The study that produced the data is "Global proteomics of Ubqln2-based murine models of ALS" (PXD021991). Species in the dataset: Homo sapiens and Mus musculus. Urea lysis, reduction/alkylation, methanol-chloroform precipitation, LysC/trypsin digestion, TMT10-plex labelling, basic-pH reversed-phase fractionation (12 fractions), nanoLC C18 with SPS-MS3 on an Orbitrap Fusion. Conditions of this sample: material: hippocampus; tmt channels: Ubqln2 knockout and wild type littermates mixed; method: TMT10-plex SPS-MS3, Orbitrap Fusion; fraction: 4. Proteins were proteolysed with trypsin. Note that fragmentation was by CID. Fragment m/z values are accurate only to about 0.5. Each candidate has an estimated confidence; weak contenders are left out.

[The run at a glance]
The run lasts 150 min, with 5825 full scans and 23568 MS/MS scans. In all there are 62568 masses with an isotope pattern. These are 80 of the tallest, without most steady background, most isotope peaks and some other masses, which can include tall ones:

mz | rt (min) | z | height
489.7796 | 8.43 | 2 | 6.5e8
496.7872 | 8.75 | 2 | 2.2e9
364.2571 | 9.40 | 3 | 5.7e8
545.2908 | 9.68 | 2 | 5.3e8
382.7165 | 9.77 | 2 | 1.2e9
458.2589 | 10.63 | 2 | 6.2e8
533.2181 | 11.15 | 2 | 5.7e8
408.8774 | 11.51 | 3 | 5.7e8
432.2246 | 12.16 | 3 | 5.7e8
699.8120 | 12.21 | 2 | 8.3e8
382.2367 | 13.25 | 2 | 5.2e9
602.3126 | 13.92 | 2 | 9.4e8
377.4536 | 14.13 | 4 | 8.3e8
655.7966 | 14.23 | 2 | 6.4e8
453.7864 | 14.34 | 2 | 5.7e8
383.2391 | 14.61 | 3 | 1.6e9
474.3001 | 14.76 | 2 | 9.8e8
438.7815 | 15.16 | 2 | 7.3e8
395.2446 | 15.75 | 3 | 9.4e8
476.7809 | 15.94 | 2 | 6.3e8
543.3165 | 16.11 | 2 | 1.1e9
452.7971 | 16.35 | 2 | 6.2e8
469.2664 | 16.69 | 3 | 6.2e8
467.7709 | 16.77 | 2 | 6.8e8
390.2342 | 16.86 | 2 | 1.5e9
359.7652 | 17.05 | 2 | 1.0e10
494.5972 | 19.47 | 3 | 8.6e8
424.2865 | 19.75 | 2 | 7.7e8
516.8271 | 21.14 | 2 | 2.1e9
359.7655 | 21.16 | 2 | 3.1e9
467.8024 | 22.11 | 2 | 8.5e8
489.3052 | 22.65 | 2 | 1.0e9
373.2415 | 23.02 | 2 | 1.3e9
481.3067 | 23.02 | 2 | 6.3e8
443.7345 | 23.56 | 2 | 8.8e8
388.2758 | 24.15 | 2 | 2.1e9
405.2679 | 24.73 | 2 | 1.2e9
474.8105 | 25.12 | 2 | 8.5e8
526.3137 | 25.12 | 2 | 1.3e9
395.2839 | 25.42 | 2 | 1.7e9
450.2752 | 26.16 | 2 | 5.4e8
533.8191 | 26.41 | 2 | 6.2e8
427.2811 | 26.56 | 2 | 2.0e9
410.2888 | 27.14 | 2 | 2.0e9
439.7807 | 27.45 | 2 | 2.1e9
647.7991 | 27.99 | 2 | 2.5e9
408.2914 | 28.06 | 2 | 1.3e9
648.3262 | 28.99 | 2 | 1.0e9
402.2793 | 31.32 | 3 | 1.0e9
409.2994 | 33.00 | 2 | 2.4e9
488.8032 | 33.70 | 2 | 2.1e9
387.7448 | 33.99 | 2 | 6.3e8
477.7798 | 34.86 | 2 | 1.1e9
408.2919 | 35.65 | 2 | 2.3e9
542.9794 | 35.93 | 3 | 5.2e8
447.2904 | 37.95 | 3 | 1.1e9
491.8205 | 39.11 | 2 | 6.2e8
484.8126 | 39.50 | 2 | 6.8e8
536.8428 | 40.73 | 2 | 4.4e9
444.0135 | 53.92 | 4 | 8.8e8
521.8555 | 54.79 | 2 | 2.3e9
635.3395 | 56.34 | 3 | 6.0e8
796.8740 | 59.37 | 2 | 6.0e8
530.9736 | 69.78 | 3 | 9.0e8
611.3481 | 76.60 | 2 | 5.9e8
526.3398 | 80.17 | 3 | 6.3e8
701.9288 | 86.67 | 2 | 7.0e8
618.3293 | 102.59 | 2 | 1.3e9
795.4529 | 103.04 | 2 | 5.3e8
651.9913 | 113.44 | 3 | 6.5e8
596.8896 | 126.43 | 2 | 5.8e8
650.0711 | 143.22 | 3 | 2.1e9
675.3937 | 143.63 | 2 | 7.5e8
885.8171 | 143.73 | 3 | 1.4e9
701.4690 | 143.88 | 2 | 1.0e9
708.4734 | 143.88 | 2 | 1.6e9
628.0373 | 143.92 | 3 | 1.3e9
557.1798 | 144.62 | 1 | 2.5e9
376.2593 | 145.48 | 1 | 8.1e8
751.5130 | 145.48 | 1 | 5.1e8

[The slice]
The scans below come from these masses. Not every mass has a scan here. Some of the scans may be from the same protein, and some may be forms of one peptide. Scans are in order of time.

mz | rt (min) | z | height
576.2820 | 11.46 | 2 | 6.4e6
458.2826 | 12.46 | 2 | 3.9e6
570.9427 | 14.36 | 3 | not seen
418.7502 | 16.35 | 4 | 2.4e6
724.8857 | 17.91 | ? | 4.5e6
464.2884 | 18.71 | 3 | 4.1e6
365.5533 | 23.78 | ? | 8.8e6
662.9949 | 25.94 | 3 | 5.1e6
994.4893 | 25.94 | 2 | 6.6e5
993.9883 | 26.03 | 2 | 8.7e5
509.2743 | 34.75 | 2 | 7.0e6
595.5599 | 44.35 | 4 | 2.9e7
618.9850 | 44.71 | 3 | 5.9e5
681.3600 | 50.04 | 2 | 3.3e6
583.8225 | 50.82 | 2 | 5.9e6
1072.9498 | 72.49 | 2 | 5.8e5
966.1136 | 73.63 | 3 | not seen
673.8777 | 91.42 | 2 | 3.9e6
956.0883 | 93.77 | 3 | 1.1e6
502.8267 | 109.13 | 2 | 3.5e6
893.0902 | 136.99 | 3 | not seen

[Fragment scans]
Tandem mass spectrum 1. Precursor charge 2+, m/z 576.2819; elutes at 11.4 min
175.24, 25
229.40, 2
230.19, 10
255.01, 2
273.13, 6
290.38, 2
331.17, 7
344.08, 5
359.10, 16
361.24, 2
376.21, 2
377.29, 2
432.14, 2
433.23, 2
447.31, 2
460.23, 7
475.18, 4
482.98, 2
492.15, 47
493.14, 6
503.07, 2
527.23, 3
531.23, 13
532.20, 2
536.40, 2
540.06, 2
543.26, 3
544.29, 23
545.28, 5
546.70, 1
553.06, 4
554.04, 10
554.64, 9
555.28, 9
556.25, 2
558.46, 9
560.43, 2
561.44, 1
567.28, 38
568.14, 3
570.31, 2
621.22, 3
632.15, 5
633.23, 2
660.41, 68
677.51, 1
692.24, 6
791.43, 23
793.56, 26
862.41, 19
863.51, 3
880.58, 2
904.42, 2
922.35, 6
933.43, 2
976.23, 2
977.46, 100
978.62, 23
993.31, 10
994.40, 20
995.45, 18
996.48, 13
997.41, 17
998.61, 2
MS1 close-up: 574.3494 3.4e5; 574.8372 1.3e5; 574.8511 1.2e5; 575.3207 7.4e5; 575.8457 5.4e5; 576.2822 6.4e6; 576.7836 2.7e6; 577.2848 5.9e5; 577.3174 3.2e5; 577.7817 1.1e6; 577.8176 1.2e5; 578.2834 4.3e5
Annotation: 175.24 = y1 +R; 361.24 = y3 +AD; 492.15 = y4 +M; 621.22 = y5 +E; 692.24 = y6 +A; 793.56 = y7 +T; 359.10 = b1 +[TMT6plex]-E; 460.23 = b2 +T; 531.23 = b3 +A; 660.41 = b4 +E; 791.43 = b5 +M; 862.41 = b6 +A; 977.46 = b7 +D; 273.13 = y2-NH3; 344.08 = y3-NH3; 475.18 = y4-NH3; 331.17 = a1; 567.28 = parent-H2O 2+; 493.14 = y4 13C; 532.20 = b3 13C; 863.51 = b6 13C; 978.62 = b7 13C
Candidate: [TMT6plex]-ETAEMADR
ID confidence: 99%
Could also be: nothing close
Source protein: Ras association (RalGDS/AF-6) and pleckstrin homology domains 1 (Raph1, F2Z3U3)

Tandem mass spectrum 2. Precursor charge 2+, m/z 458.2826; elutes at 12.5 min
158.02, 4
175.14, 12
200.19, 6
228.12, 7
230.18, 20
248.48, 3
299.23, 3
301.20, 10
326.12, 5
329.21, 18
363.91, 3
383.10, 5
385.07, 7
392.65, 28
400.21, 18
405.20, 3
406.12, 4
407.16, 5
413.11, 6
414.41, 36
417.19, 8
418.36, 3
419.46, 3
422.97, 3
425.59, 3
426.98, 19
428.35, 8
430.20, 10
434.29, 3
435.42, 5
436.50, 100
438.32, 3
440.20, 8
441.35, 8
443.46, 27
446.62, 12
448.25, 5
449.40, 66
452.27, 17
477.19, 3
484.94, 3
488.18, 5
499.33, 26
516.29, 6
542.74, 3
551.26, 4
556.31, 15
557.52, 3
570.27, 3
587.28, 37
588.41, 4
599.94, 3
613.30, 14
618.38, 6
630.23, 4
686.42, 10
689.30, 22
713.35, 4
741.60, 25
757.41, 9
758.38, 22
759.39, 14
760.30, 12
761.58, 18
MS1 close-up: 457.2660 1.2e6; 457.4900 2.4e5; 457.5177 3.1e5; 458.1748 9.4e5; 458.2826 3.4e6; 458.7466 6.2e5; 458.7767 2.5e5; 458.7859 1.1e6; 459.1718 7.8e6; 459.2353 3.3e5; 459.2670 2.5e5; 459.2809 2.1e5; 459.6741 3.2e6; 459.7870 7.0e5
Annotation: 175.14 = y1 +R; 417.19 = y4 +GGQ; 516.29 = y5 +V; 587.28 = y6 +A; 329.21 = b1 +[TMT6plex]-V; 400.21 = b2 +A; 499.33 = b3 +V; 556.31 = b4 +G; 613.30 = b5 +G; 158.02 = y1-NH3; 570.27 = y6-NH3; 301.20 = a1; 449.40 = parent-H2O 2+; 588.41 = y6 13C
Candidate: [TMT6plex]-VAVGGQR
ID confidence: 98%
Could also be: nothing close
Source protein: E3 ubiquitin-protein ligase MIB2 (Mib2, Q8R516)

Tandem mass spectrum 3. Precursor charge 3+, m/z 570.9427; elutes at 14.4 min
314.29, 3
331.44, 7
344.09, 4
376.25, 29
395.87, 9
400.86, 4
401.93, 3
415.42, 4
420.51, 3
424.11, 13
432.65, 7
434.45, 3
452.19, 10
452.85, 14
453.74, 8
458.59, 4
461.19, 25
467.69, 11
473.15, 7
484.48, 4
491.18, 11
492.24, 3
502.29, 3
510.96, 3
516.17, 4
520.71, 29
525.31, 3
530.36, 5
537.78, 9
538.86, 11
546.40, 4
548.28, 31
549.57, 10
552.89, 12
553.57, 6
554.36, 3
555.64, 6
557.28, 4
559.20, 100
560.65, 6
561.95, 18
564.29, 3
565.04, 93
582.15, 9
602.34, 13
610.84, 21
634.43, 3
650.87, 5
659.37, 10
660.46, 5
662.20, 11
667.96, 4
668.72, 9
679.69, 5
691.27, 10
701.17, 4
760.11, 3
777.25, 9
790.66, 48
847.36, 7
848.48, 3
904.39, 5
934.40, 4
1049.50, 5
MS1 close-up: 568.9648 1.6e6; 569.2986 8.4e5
Annotation: 376.25 = y1 +K[TMT6plex]; 491.18 = y2 +D; 548.28 = y3 +G; 662.20 = y4 +N; 777.25 = y5 +D; 432.65 = y6 2+ +S; 461.19 = y7 2+ +G; 510.96 = y8 2+ +V; 634.43 = b4; 691.27 = b5 +G; 395.87 = b6 2+ +V; 847.36 = b7 +G; 934.40 = b8 +S; 467.69 = b8 2+; 1049.50 = b9 +D; 525.31 = b9 2+; 582.15 = b10 2+ +N; 610.84 = b11 2+ +G; 668.72 = b12 2+ +D; 452.19 = y7-H2O 2+; 659.37 = b12-H2O 2+; 565.04 = parent-H2O 3+; 492.24 = y2 13C; 848.48 = b7 13C
Candidate: [TMT6plex]-DSDSGVGSDNGDK[TMT6plex]
ID confidence: 99%
Could also be: nothing close
Source protein: Leucine-rich repeat and calponin homology domain-containing protein 1 (Lrch1, P62046)

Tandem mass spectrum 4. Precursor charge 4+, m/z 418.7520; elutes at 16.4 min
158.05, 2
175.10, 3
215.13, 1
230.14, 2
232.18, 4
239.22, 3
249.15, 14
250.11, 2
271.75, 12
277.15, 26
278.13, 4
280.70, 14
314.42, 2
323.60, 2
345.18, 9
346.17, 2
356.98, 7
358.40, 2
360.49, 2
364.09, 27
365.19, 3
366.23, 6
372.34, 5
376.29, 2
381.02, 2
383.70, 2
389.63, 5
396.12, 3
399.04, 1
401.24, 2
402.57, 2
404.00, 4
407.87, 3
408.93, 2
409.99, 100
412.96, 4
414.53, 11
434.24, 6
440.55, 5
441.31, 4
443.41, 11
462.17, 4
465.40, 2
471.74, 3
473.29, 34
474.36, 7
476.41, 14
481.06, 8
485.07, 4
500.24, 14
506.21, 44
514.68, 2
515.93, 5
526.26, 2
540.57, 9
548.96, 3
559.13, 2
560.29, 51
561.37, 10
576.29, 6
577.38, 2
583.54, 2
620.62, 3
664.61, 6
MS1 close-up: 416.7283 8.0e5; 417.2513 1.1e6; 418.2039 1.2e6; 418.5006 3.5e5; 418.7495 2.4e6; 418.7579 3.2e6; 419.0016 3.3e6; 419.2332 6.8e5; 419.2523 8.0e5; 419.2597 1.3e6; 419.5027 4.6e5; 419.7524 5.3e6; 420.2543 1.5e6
Annotation: 175.10 = y1 +R; 232.18 = y2 +G; 345.18 = y3 +L; 576.29 = y5 +C[Carbamidomethyl]A; 443.41 = b8 3+; 500.24 = b10 3+ +LG; 414.53 = parent-H2O 4+; 577.38 = y5 13C
Candidate: [TMT6plex]-RK[TMT6plex]PGAQC[Carbamidomethyl]ALGR
ID confidence: 95%
Could also be: nothing close
Source protein: VPS10 domain-containing receptor SorCS3 (Sorcs3, Q8VI51)

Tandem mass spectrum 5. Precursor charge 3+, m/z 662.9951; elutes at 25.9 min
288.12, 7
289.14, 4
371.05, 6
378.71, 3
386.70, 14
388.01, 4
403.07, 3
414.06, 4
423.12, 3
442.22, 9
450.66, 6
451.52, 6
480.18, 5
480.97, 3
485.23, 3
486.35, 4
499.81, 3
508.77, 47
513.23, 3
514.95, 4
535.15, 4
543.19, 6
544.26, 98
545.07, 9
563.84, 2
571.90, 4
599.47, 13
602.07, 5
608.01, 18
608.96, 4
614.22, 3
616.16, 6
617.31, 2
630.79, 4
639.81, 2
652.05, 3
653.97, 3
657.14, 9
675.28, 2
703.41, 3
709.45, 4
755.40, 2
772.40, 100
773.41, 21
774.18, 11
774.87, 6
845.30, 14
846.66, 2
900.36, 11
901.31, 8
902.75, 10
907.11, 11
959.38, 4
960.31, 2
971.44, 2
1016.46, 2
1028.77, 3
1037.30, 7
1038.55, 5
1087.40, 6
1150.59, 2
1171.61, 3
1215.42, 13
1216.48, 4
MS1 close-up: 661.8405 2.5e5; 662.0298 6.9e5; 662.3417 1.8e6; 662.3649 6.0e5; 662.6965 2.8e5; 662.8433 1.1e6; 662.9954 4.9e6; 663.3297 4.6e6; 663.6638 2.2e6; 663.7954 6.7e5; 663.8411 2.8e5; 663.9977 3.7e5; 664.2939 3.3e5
Annotation: 288.12 = y2 +LR; 403.07 = y3 +D; 675.28 = y6 +SGQ; 772.40 = y7 +P; 386.70 = y7 2+; 900.36 = y8 +Q; 971.44 = y9 +A; 486.35 = y9 2+; 514.95 = y10 2+ +G; 543.19 = y11 2+ +G; 571.90 = y12 2+ +G; 602.07 = b4; 703.41 = b5 +T; 845.30 = b7 +AA; 959.38 = b9 +GG; 480.18 = b9 2+; 1016.46 = b10 +G; 508.77 = b10 2+; 1087.40 = b11 +A; 544.26 = b11 2+; 1215.42 = b12 +Q; 907.11 = b18 2+; 513.23 = y4-H2O; 599.47 = b12-H2O 2+; 773.41 = y7 13C; 901.31 = y8 13C; 960.31 = b9 13C; 1216.48 = b12 13C
Candidate: [TMT6plex]-DAGETAAGGGAQPSGQDLR
ID confidence: 99%
Could also be: nothing close
Source protein: Tubby protein (Tub, P50586)

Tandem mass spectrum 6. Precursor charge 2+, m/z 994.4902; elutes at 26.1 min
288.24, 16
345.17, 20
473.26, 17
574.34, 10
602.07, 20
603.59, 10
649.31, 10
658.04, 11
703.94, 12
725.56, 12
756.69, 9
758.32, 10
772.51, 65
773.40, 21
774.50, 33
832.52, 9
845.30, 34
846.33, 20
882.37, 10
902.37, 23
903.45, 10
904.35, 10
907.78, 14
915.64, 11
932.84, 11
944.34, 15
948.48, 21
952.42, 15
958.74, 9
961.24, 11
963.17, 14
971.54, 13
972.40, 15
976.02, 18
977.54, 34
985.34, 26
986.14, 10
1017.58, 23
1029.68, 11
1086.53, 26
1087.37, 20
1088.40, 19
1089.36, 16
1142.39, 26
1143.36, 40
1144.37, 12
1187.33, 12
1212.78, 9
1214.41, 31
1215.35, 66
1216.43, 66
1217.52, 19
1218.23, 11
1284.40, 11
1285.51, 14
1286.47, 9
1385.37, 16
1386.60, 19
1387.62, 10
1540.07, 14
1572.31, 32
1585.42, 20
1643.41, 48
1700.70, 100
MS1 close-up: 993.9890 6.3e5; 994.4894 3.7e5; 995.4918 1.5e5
Against scan 5, this peptide measures about 1.00 Da heavier. Shared peaks include that scan's b4, b7, y2 and y7.
Annotation: 288.24 = y2 +LR; 772.51 = y7; 972.40 = y9 +AQ[Deamidated]; 1086.53 = y11 +GG; 1143.36 = y12 +G; 1214.41 = y13 +A; 1285.51 = y14 +A; 1386.60 = y15 +T; 758.32 = y16 2+ +E; 1572.31 = y17 +G; 1643.41 = y18 +A; 345.17 = b1 +[TMT6plex]-D; 473.26 = b3 +AG; 602.07 = b4 +E; 774.50 = b6 +TA; 845.30 = b7 +A; 902.37 = b8 +G; 1216.43 = b12; 1585.42 = b16; 1700.70 = b17 +D; 985.34 = parent-H2O 2+; 773.40 = y7 13C; 846.33 = b7 13C; 903.45 = b8 13C; 1144.37 = y12 13C; 1217.52 = b12 13C; 1286.47 = y14 13C; 1387.62 = y15 13C
Candidate: [TMT6plex]-DAGETAAGGGAQ[Deamidated]PSGQDLR
ID confidence: 75%
Could also be: [TMT6plex]-DAGETAAGGGAQPSGQ[Deamidated]DLR (prob. 15%)
Source protein: Tubby protein (Tub, P50586)

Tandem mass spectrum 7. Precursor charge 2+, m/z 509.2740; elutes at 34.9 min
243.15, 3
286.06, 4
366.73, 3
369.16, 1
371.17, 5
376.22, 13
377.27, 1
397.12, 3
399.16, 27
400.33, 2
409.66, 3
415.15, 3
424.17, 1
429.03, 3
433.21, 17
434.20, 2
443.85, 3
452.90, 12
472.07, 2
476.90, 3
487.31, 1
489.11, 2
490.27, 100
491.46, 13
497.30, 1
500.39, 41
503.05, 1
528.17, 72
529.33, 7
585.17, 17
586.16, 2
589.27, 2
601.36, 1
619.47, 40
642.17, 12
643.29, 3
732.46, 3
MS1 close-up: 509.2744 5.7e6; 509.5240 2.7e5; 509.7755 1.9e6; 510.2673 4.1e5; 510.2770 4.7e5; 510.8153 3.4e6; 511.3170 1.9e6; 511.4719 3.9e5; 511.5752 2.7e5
Annotation: 376.22 = y1 +K[TMT6plex]; 433.21 = y2 +G; 490.27 = y3 +G; 619.47 = y4 +E; 732.46 = y5 +L; 366.73 = y5 2+; 452.90 = y7 2+ +GD; 286.06 = b3 +[Acetyl]-AGD; 399.16 = b4 +L; 528.17 = b5 +E; 585.17 = b6 +G; 642.17 = b7 +G; 371.17 = a4; 500.39 = parent-H2O 2+; 377.27 = y1 13C; 400.33 = b4 13C; 434.20 = y2 13C; 491.46 = y3 13C; 529.33 = b5 13C; 586.16 = b6 13C; 643.29 = b7 13C
Candidate: [Acetyl]-AGDLEGGK[TMT6plex]
ID confidence: 99%
Could also be: nothing close
Source protein: COMM domain-containing protein 1 (Commd1, Q8K4M5)

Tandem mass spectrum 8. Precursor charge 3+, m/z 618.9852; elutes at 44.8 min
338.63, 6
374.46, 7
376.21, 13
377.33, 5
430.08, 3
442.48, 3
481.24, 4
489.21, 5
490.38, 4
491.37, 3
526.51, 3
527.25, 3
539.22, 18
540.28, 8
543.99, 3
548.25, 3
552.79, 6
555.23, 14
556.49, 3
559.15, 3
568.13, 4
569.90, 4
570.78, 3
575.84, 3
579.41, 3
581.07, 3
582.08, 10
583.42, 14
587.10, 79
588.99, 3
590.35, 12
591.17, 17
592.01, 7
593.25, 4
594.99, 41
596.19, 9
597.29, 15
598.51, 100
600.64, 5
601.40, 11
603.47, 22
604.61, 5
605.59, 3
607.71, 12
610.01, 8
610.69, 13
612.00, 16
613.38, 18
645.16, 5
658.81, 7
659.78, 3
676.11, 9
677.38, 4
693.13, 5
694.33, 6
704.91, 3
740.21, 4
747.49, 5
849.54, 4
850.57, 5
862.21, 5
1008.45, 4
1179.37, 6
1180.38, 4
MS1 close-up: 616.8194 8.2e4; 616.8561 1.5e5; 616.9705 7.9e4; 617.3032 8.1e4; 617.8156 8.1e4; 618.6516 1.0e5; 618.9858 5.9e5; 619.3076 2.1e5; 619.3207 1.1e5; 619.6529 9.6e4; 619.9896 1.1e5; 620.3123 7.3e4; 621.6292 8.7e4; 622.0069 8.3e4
Annotation: 376.21 = y1 +K[TMT6plex]; 539.22 = y2 +Y; 747.49 = y4 +AH; 582.08 = y8 2+; 693.13 = b4; 555.23 = b8 2+; 1179.37 = b9 +A; 590.35 = b9 2+; 658.81 = b10 2+ +H; 676.11 = y3 or b4-NH3; 540.28 = y2 13C; 1180.38 = b9 13C
Candidate: [TMT6plex]-FNSDSQAEAHYK[TMT6plex]
ID confidence: 90%
Could also be: nothing close
Source protein: Zinc finger protein 385B (Znf385b, Q8BXJ8)

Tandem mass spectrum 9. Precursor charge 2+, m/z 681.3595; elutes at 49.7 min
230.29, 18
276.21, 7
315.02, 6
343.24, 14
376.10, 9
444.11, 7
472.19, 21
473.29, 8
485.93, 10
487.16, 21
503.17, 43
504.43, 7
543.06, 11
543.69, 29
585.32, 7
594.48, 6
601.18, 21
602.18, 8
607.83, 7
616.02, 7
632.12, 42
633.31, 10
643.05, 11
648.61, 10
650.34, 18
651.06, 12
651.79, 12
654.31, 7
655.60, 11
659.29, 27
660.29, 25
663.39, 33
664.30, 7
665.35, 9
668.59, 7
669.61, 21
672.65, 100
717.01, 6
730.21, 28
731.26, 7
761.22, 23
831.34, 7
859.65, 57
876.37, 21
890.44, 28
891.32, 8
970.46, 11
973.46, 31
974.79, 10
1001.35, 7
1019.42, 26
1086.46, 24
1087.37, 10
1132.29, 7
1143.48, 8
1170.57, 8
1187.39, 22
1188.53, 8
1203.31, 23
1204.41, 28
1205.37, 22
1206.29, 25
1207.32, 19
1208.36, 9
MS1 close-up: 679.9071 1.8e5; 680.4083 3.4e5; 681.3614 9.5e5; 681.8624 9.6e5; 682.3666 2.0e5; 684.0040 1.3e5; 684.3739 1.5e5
Annotation: 276.21 = y2 +TR; 503.17 = y4 +NL; 632.12 = y5 +E; 761.22 = y6 +E; 890.44 = y7 +E; 1019.42 = y8 +E; 343.24 = b1 +[TMT6plex]-L; 472.19 = b2 +E; 601.18 = b3 +E; 730.21 = b4 +E; 973.46 = b6 +EN; 1086.46 = b7 +L; 1187.39 = b8 +T; 1001.35 = y8-H2O; 1170.57 = b8-NH3; 315.02 = a1; 444.11 = a2; 831.34 = a5; 672.65 = parent-H2O 2+; 473.29 = b2 13C; 602.18 = b3 13C; 633.31 = y5 13C; 731.26 = b4 13C; 891.32 = y7 13C; 1087.37 = b7 13C; 1188.53 = b8 13C
Candidate: [TMT6plex]-LEEEENLTR
ID confidence: 99%
Could also be: nothing close
Source protein: Leucine zipper protein 1 (Luzp1, Q8R4U7)

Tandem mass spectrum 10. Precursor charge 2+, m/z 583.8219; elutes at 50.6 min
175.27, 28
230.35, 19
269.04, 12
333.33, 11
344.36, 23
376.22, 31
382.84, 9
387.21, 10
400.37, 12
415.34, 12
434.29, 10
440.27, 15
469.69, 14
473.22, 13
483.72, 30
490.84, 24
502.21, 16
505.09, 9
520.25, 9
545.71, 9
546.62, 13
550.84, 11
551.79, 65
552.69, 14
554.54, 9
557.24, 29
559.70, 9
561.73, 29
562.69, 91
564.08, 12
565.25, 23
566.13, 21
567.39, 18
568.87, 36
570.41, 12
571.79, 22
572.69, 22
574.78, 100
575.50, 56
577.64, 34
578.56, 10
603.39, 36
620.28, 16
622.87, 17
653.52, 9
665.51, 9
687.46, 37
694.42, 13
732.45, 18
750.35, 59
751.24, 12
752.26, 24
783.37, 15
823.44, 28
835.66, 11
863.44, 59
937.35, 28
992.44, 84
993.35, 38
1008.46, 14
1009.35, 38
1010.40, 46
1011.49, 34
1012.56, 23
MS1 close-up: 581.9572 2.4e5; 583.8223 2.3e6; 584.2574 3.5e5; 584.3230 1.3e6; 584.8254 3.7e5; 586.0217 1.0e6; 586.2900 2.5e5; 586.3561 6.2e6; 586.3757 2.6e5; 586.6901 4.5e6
Annotation: 175.27 = y1 +R; 665.51 = y5; 333.33 = y5 2+; 752.26 = y6 +S; 823.44 = y7 +A; 344.36 = b1 +[TMT6plex]-N; 415.34 = b2 +A; 502.21 = b3 +S; 603.39 = b4 +T; 750.35 = b5 +F; 863.44 = b6 +L; 992.44 = b7 +E; 732.45 = b5-H2O; 387.21 = a2; 574.78 = parent-H2O 2+; 751.24 = b5 13C; 993.35 = b7 13C
Candidate: [TMT6plex]-NASTFLER
ID confidence: 99%
Could also be: nothing close
Source protein: Leucine zipper protein 1 (Luzp1, Q8R4U7)

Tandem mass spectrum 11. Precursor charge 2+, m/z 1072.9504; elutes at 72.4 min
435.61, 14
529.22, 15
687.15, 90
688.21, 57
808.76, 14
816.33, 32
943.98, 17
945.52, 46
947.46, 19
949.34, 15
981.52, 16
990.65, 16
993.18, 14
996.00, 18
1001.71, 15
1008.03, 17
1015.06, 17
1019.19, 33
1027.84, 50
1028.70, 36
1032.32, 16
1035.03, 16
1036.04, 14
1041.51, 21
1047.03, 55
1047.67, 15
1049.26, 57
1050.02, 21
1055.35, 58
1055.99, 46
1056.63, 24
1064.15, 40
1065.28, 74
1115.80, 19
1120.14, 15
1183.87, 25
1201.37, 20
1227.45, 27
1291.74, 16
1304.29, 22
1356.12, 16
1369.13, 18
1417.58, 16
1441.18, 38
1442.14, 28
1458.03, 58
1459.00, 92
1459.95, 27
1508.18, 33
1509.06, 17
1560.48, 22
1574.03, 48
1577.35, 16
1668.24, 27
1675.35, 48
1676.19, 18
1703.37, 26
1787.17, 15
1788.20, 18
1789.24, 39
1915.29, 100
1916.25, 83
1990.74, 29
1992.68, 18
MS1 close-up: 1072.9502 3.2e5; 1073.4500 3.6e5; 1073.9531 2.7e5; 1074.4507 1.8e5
Annotation: 687.15 = b4; 816.33 = b5 +E; 945.52 = b6 +E; 1056.63 = b7-H2O; 1064.15 = parent-H2O 2+
Candidate: [TMT6plex]-QLTDEEEC[Carbamidomethyl]C[Carbamidomethyl]IC[Carbamidomethyl]MDGR
ID confidence: 90%
Could also be: nothing close
Source protein: RING finger protein 141 (Rnf141, Q99MB7)

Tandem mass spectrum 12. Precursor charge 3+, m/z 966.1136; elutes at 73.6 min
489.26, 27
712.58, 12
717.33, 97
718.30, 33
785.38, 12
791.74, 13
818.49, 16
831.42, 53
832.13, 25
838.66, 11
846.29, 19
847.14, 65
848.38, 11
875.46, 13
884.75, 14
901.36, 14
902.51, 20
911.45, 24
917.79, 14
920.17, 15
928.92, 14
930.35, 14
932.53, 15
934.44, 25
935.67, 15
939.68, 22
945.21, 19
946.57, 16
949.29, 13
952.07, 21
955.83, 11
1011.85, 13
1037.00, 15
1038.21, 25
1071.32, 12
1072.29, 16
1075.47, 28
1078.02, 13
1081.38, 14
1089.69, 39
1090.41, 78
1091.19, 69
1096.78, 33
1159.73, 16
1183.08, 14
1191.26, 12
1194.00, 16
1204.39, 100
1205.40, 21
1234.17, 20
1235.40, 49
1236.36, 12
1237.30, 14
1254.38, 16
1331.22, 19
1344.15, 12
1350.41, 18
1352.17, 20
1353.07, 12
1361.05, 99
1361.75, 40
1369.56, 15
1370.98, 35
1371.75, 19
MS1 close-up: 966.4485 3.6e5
Annotation: 875.46 = y9; 1235.40 = y12 +SLC[Carbamidomethyl]; 847.14 = y16 2+; 911.45 = y17 2+ +E; 1090.41 = y20 2+ +TQE; 489.26 = b3 +[TMT6plex]-GSD; 717.33 = b5 +LD; 946.57 = b7 +TQ; 1075.47 = b8 +E; 831.42 = b13 2+; 1096.78 = b18 2+; 1361.75 = b24 2+; 1204.39 = y22 2+ or b9; 718.30 = b5 13C; 1236.36 = y12 13C
Candidate: [TMT6plex]-GSDLDTQEEGERDSLC[Carbamidomethyl]GLGN[Deamidated]GSVDR
ID confidence: 80%
Could also be: nothing close
Source protein: RNA polymerase II subunit A C-terminal domain phosphatase (Ctdp1, Q7TSG2), if the peptide is right

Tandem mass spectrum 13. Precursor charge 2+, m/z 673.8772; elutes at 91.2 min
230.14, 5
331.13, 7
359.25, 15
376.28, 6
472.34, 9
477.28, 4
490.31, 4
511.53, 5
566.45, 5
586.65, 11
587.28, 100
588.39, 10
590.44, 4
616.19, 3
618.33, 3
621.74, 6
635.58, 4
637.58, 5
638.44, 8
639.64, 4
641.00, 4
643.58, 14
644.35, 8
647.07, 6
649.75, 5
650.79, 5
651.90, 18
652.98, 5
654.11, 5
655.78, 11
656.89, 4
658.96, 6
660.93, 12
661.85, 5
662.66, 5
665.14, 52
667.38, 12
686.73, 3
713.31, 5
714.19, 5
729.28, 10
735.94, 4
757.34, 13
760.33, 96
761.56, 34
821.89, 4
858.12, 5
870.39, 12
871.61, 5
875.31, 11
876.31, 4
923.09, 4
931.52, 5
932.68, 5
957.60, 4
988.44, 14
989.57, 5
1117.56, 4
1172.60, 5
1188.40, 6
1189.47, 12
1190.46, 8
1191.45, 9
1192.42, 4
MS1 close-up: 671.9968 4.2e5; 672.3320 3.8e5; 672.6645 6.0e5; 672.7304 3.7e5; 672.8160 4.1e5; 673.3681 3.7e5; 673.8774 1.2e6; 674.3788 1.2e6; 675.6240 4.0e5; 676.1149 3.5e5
Annotation: 477.28 = y4; 760.33 = y7 +GLL; 875.31 = y8 +D; 988.44 = y9 +L; 359.25 = b1 +[TMT6plex]-E; 472.34 = b2 +L; 587.28 = b3 +D; 757.34 = b5 +GL; 870.39 = b6 +L; 957.60 = b7 +S; 1172.60 = b9 +NT; 331.13 = a1; 616.19 = a4; 665.14 = parent-H2O 2+; 588.39 = b3 13C; 876.31 = y8 13C; 989.57 = y9 13C
Candidate: [TMT6plex]-ELDGLLSNTR
ID confidence: 99%
Could also be: nothing close
Source protein: Protocadherin 10 (Pcdh10, E9PXQ7)

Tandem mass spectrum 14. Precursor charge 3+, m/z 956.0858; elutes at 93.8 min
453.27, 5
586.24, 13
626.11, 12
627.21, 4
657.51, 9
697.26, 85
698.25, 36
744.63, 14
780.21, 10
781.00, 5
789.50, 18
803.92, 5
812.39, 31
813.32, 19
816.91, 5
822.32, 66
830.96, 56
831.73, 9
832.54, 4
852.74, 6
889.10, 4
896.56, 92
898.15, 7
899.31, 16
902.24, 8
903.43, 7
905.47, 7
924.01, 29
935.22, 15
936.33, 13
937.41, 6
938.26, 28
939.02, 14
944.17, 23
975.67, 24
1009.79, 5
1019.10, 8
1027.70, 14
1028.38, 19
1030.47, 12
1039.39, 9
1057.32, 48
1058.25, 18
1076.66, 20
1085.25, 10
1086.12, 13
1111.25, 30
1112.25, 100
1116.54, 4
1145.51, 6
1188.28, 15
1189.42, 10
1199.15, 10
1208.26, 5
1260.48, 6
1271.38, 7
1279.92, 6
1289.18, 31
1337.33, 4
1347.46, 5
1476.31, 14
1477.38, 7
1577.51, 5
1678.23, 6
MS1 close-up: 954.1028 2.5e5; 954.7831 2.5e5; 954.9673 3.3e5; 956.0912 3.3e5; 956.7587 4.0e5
Annotation: 453.27 = y3 +YDR; 697.26 = y5 +PF; 812.39 = y6 +D; 899.31 = y7 +S; 1057.32 = y9 +TG; 1188.28 = y10 +M; 803.92 = y14 2+; 586.24 = b4; 902.24 = b8; 1030.47 = b9 +Q; 1145.51 = b10 +D; 1260.48 = b11 +D; 1347.46 = b12 +S; 1476.31 = b13 +E; 1577.51 = b14 +T; 789.50 = b14 2+; 905.47 = b16 2+ +TM; 1028.38 = b19 2+ +TGS; 1085.25 = b20 2+ +D; 938.26 = y8-H2O; 1039.39 = y9-H2O; 1271.38 = y11-H2O; 780.21 = b14-H2O 2+; 830.96 = b15-H2O 2+; 896.56 = b16-H2O 2+; 1019.10 = b19-H2O 2+; 1076.66 = b20-H2O 2+; 1279.92 = b23-H2O 2+; 1289.18 = b23 2+ or y11; 698.25 = y5 13C; 1058.25 = y9 13C; 1189.42 = y10 13C; 1477.38 = b13 13C
Candidate: [TMT6plex]-AGEVASSAQDDSETTMTGSDPFYDR
ID confidence: 99%
Could also be: nothing close
Source protein: Kinesin-like protein KIF1B (Kif1b, Q60575)

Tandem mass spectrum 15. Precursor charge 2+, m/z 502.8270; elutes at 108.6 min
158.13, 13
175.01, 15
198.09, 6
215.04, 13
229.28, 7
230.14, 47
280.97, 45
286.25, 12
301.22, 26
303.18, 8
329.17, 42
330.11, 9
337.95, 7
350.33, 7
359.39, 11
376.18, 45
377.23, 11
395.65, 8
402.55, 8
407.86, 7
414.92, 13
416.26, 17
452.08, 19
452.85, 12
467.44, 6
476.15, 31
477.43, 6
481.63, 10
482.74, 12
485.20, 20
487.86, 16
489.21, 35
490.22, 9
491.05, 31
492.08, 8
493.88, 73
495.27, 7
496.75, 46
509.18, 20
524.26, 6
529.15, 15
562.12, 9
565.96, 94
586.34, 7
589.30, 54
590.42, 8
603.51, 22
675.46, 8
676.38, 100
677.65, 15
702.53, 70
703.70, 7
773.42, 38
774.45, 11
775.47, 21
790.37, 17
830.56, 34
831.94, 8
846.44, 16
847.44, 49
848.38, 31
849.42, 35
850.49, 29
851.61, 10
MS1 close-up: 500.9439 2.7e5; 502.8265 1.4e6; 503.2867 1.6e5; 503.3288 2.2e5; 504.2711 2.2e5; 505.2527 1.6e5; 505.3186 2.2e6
Annotation: 175.01 = y1 +R; 303.18 = y3 +AG; 416.26 = y4 +L; 529.15 = y5 +L; 676.38 = y6 +F; 329.17 = b1 +[TMT6plex]-V; 476.15 = b2 +F; 589.30 = b3 +L; 702.53 = b4 +L; 773.42 = b5 +A; 830.56 = b6 +G; 215.04 = y2-NH3; 301.22 = a1; 493.88 = parent-H2O 2+; 590.42 = b3 13C; 703.70 = b4 13C; 774.45 = b5 13C
Candidate: [TMT6plex]-VFLLAGR
ID confidence: 99%
Could also be: nothing close
Source protein: Tubby protein (Tub, P50586) (or a close relative)

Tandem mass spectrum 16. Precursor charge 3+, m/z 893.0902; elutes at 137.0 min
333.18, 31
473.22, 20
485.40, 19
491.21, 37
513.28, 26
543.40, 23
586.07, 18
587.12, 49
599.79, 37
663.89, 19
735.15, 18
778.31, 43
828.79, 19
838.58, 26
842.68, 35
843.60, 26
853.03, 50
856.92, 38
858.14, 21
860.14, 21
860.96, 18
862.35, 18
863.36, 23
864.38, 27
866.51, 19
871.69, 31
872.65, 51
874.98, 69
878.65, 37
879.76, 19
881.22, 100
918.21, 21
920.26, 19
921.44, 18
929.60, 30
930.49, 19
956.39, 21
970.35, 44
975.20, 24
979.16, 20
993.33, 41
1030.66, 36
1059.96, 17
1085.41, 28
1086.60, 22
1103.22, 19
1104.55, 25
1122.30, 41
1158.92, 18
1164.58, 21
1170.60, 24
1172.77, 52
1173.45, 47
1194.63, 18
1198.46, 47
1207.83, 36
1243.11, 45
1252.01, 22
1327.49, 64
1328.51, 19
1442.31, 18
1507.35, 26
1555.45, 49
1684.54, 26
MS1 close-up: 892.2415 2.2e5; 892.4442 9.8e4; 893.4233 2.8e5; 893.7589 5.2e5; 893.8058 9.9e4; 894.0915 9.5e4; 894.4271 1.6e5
Annotation: 333.18 = y3 +SAR; 491.21 = y5 +GT; 735.15 = y7 +DE; 864.38 = y8 +E; 993.33 = y9 +E; 1122.30 = y10 +E; 513.28 = b3 +[TMT6plex]-VAI; 970.35 = b7; 1085.41 = b8 +D; 543.40 = b8 2+; 1198.46 = b9 +L; 1327.49 = b10 +E; 778.31 = b12 2+ +DL; 1684.54 = b13 +E; 842.68 = b13 2+; 1172.77 = b19 2+; 1252.01 = b21 2+ +SA; 473.22 = y5-H2O; 975.20 = y9-H2O; 1243.11 = b21-H2O 2+; 1170.60 = a9; 1086.60 = b8 13C; 1328.51 = b10 13C
Candidate: [TMT6plex]-VAIQEAEDLEDLEEEDEGTSAR
ID confidence: 99%
Could also be: nothing close
Source protein: La-related protein 6 (Larp6, Q8BN59)

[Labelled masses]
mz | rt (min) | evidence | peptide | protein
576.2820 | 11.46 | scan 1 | [TMT6plex]-ETAEMADR | Raph1
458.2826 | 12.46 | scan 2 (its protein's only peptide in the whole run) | [TMT6plex]-VAVGGQR | Mib2 (rests on one peptide)
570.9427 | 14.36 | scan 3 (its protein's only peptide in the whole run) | [TMT6plex]-DSDSGVGSDNGDK[TMT6plex] | Lrch1 (rests on one peptide)
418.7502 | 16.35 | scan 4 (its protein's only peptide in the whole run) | [TMT6plex]-RK[TMT6plex]PGAQC[Carbamidomethyl]ALGR | Sorcs3 (rests on one peptide)
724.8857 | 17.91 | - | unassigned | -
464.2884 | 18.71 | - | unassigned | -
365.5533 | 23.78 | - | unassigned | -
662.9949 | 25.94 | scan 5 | [TMT6plex]-DAGETAAGGGAQPSGQDLR | Tub
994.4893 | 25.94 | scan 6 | [TMT6plex]-DAGETAAGGGAQ[Deamidated]PSGQDLR (uncertain) | Tub
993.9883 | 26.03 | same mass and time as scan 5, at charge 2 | [TMT6plex]-DAGETAAGGGAQPSGQDLR | Tub
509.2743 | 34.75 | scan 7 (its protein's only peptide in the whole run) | [Acetyl]-AGDLEGGK[TMT6plex] | Commd1 (rests on one peptide)
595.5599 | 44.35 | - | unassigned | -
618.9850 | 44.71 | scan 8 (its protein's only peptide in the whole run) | [TMT6plex]-FNSDSQAEAHYK[TMT6plex] | Znf385b (rests on one peptide)
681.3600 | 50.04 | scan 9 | [TMT6plex]-LEEEENLTR | Luzp1
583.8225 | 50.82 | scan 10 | [TMT6plex]-NASTFLER | Luzp1
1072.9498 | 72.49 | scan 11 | [TMT6plex]-QLTDEEEC[Carbamidomethyl]C[Carbamidomethyl]IC[Carbamidomethyl]MDGR | Rnf141
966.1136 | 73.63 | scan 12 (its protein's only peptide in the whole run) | [TMT6plex]-GSDLDTQEEGERDSLC[Carbamidomethyl]GLGN[Deamidated]GSVDR (uncertain) | Ctdp1, if the peptide is right (rests on one peptide)
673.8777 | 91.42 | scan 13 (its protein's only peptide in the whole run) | [TMT6plex]-ELDGLLSNTR | Pcdh10 (rests on one peptide)
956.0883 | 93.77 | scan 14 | [TMT6plex]-AGEVASSAQDDSETTMTGSDPFYDR | Kif1b
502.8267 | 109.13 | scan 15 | [TMT6plex]-VFLLAGR | Tub (or a close relative)
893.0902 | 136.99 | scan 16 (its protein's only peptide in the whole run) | [TMT6plex]-VAIQEAEDLEDLEEEDEGTSAR | Larp6 (rests on one peptide)

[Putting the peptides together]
- Scans 5, 6 and 15: 2 peptides of Tubby protein (Tub, P50586). These scans cover residues 164-182 and 295-301 of its 505 residues. 1 of the peptides could also come from a close relative.
- Scans 9 and 10: 2 peptides of Leucine zipper protein 1 (Luzp1, Q8R4U7). These scans cover residues 96-104 and 231-238 of its 1068 residues.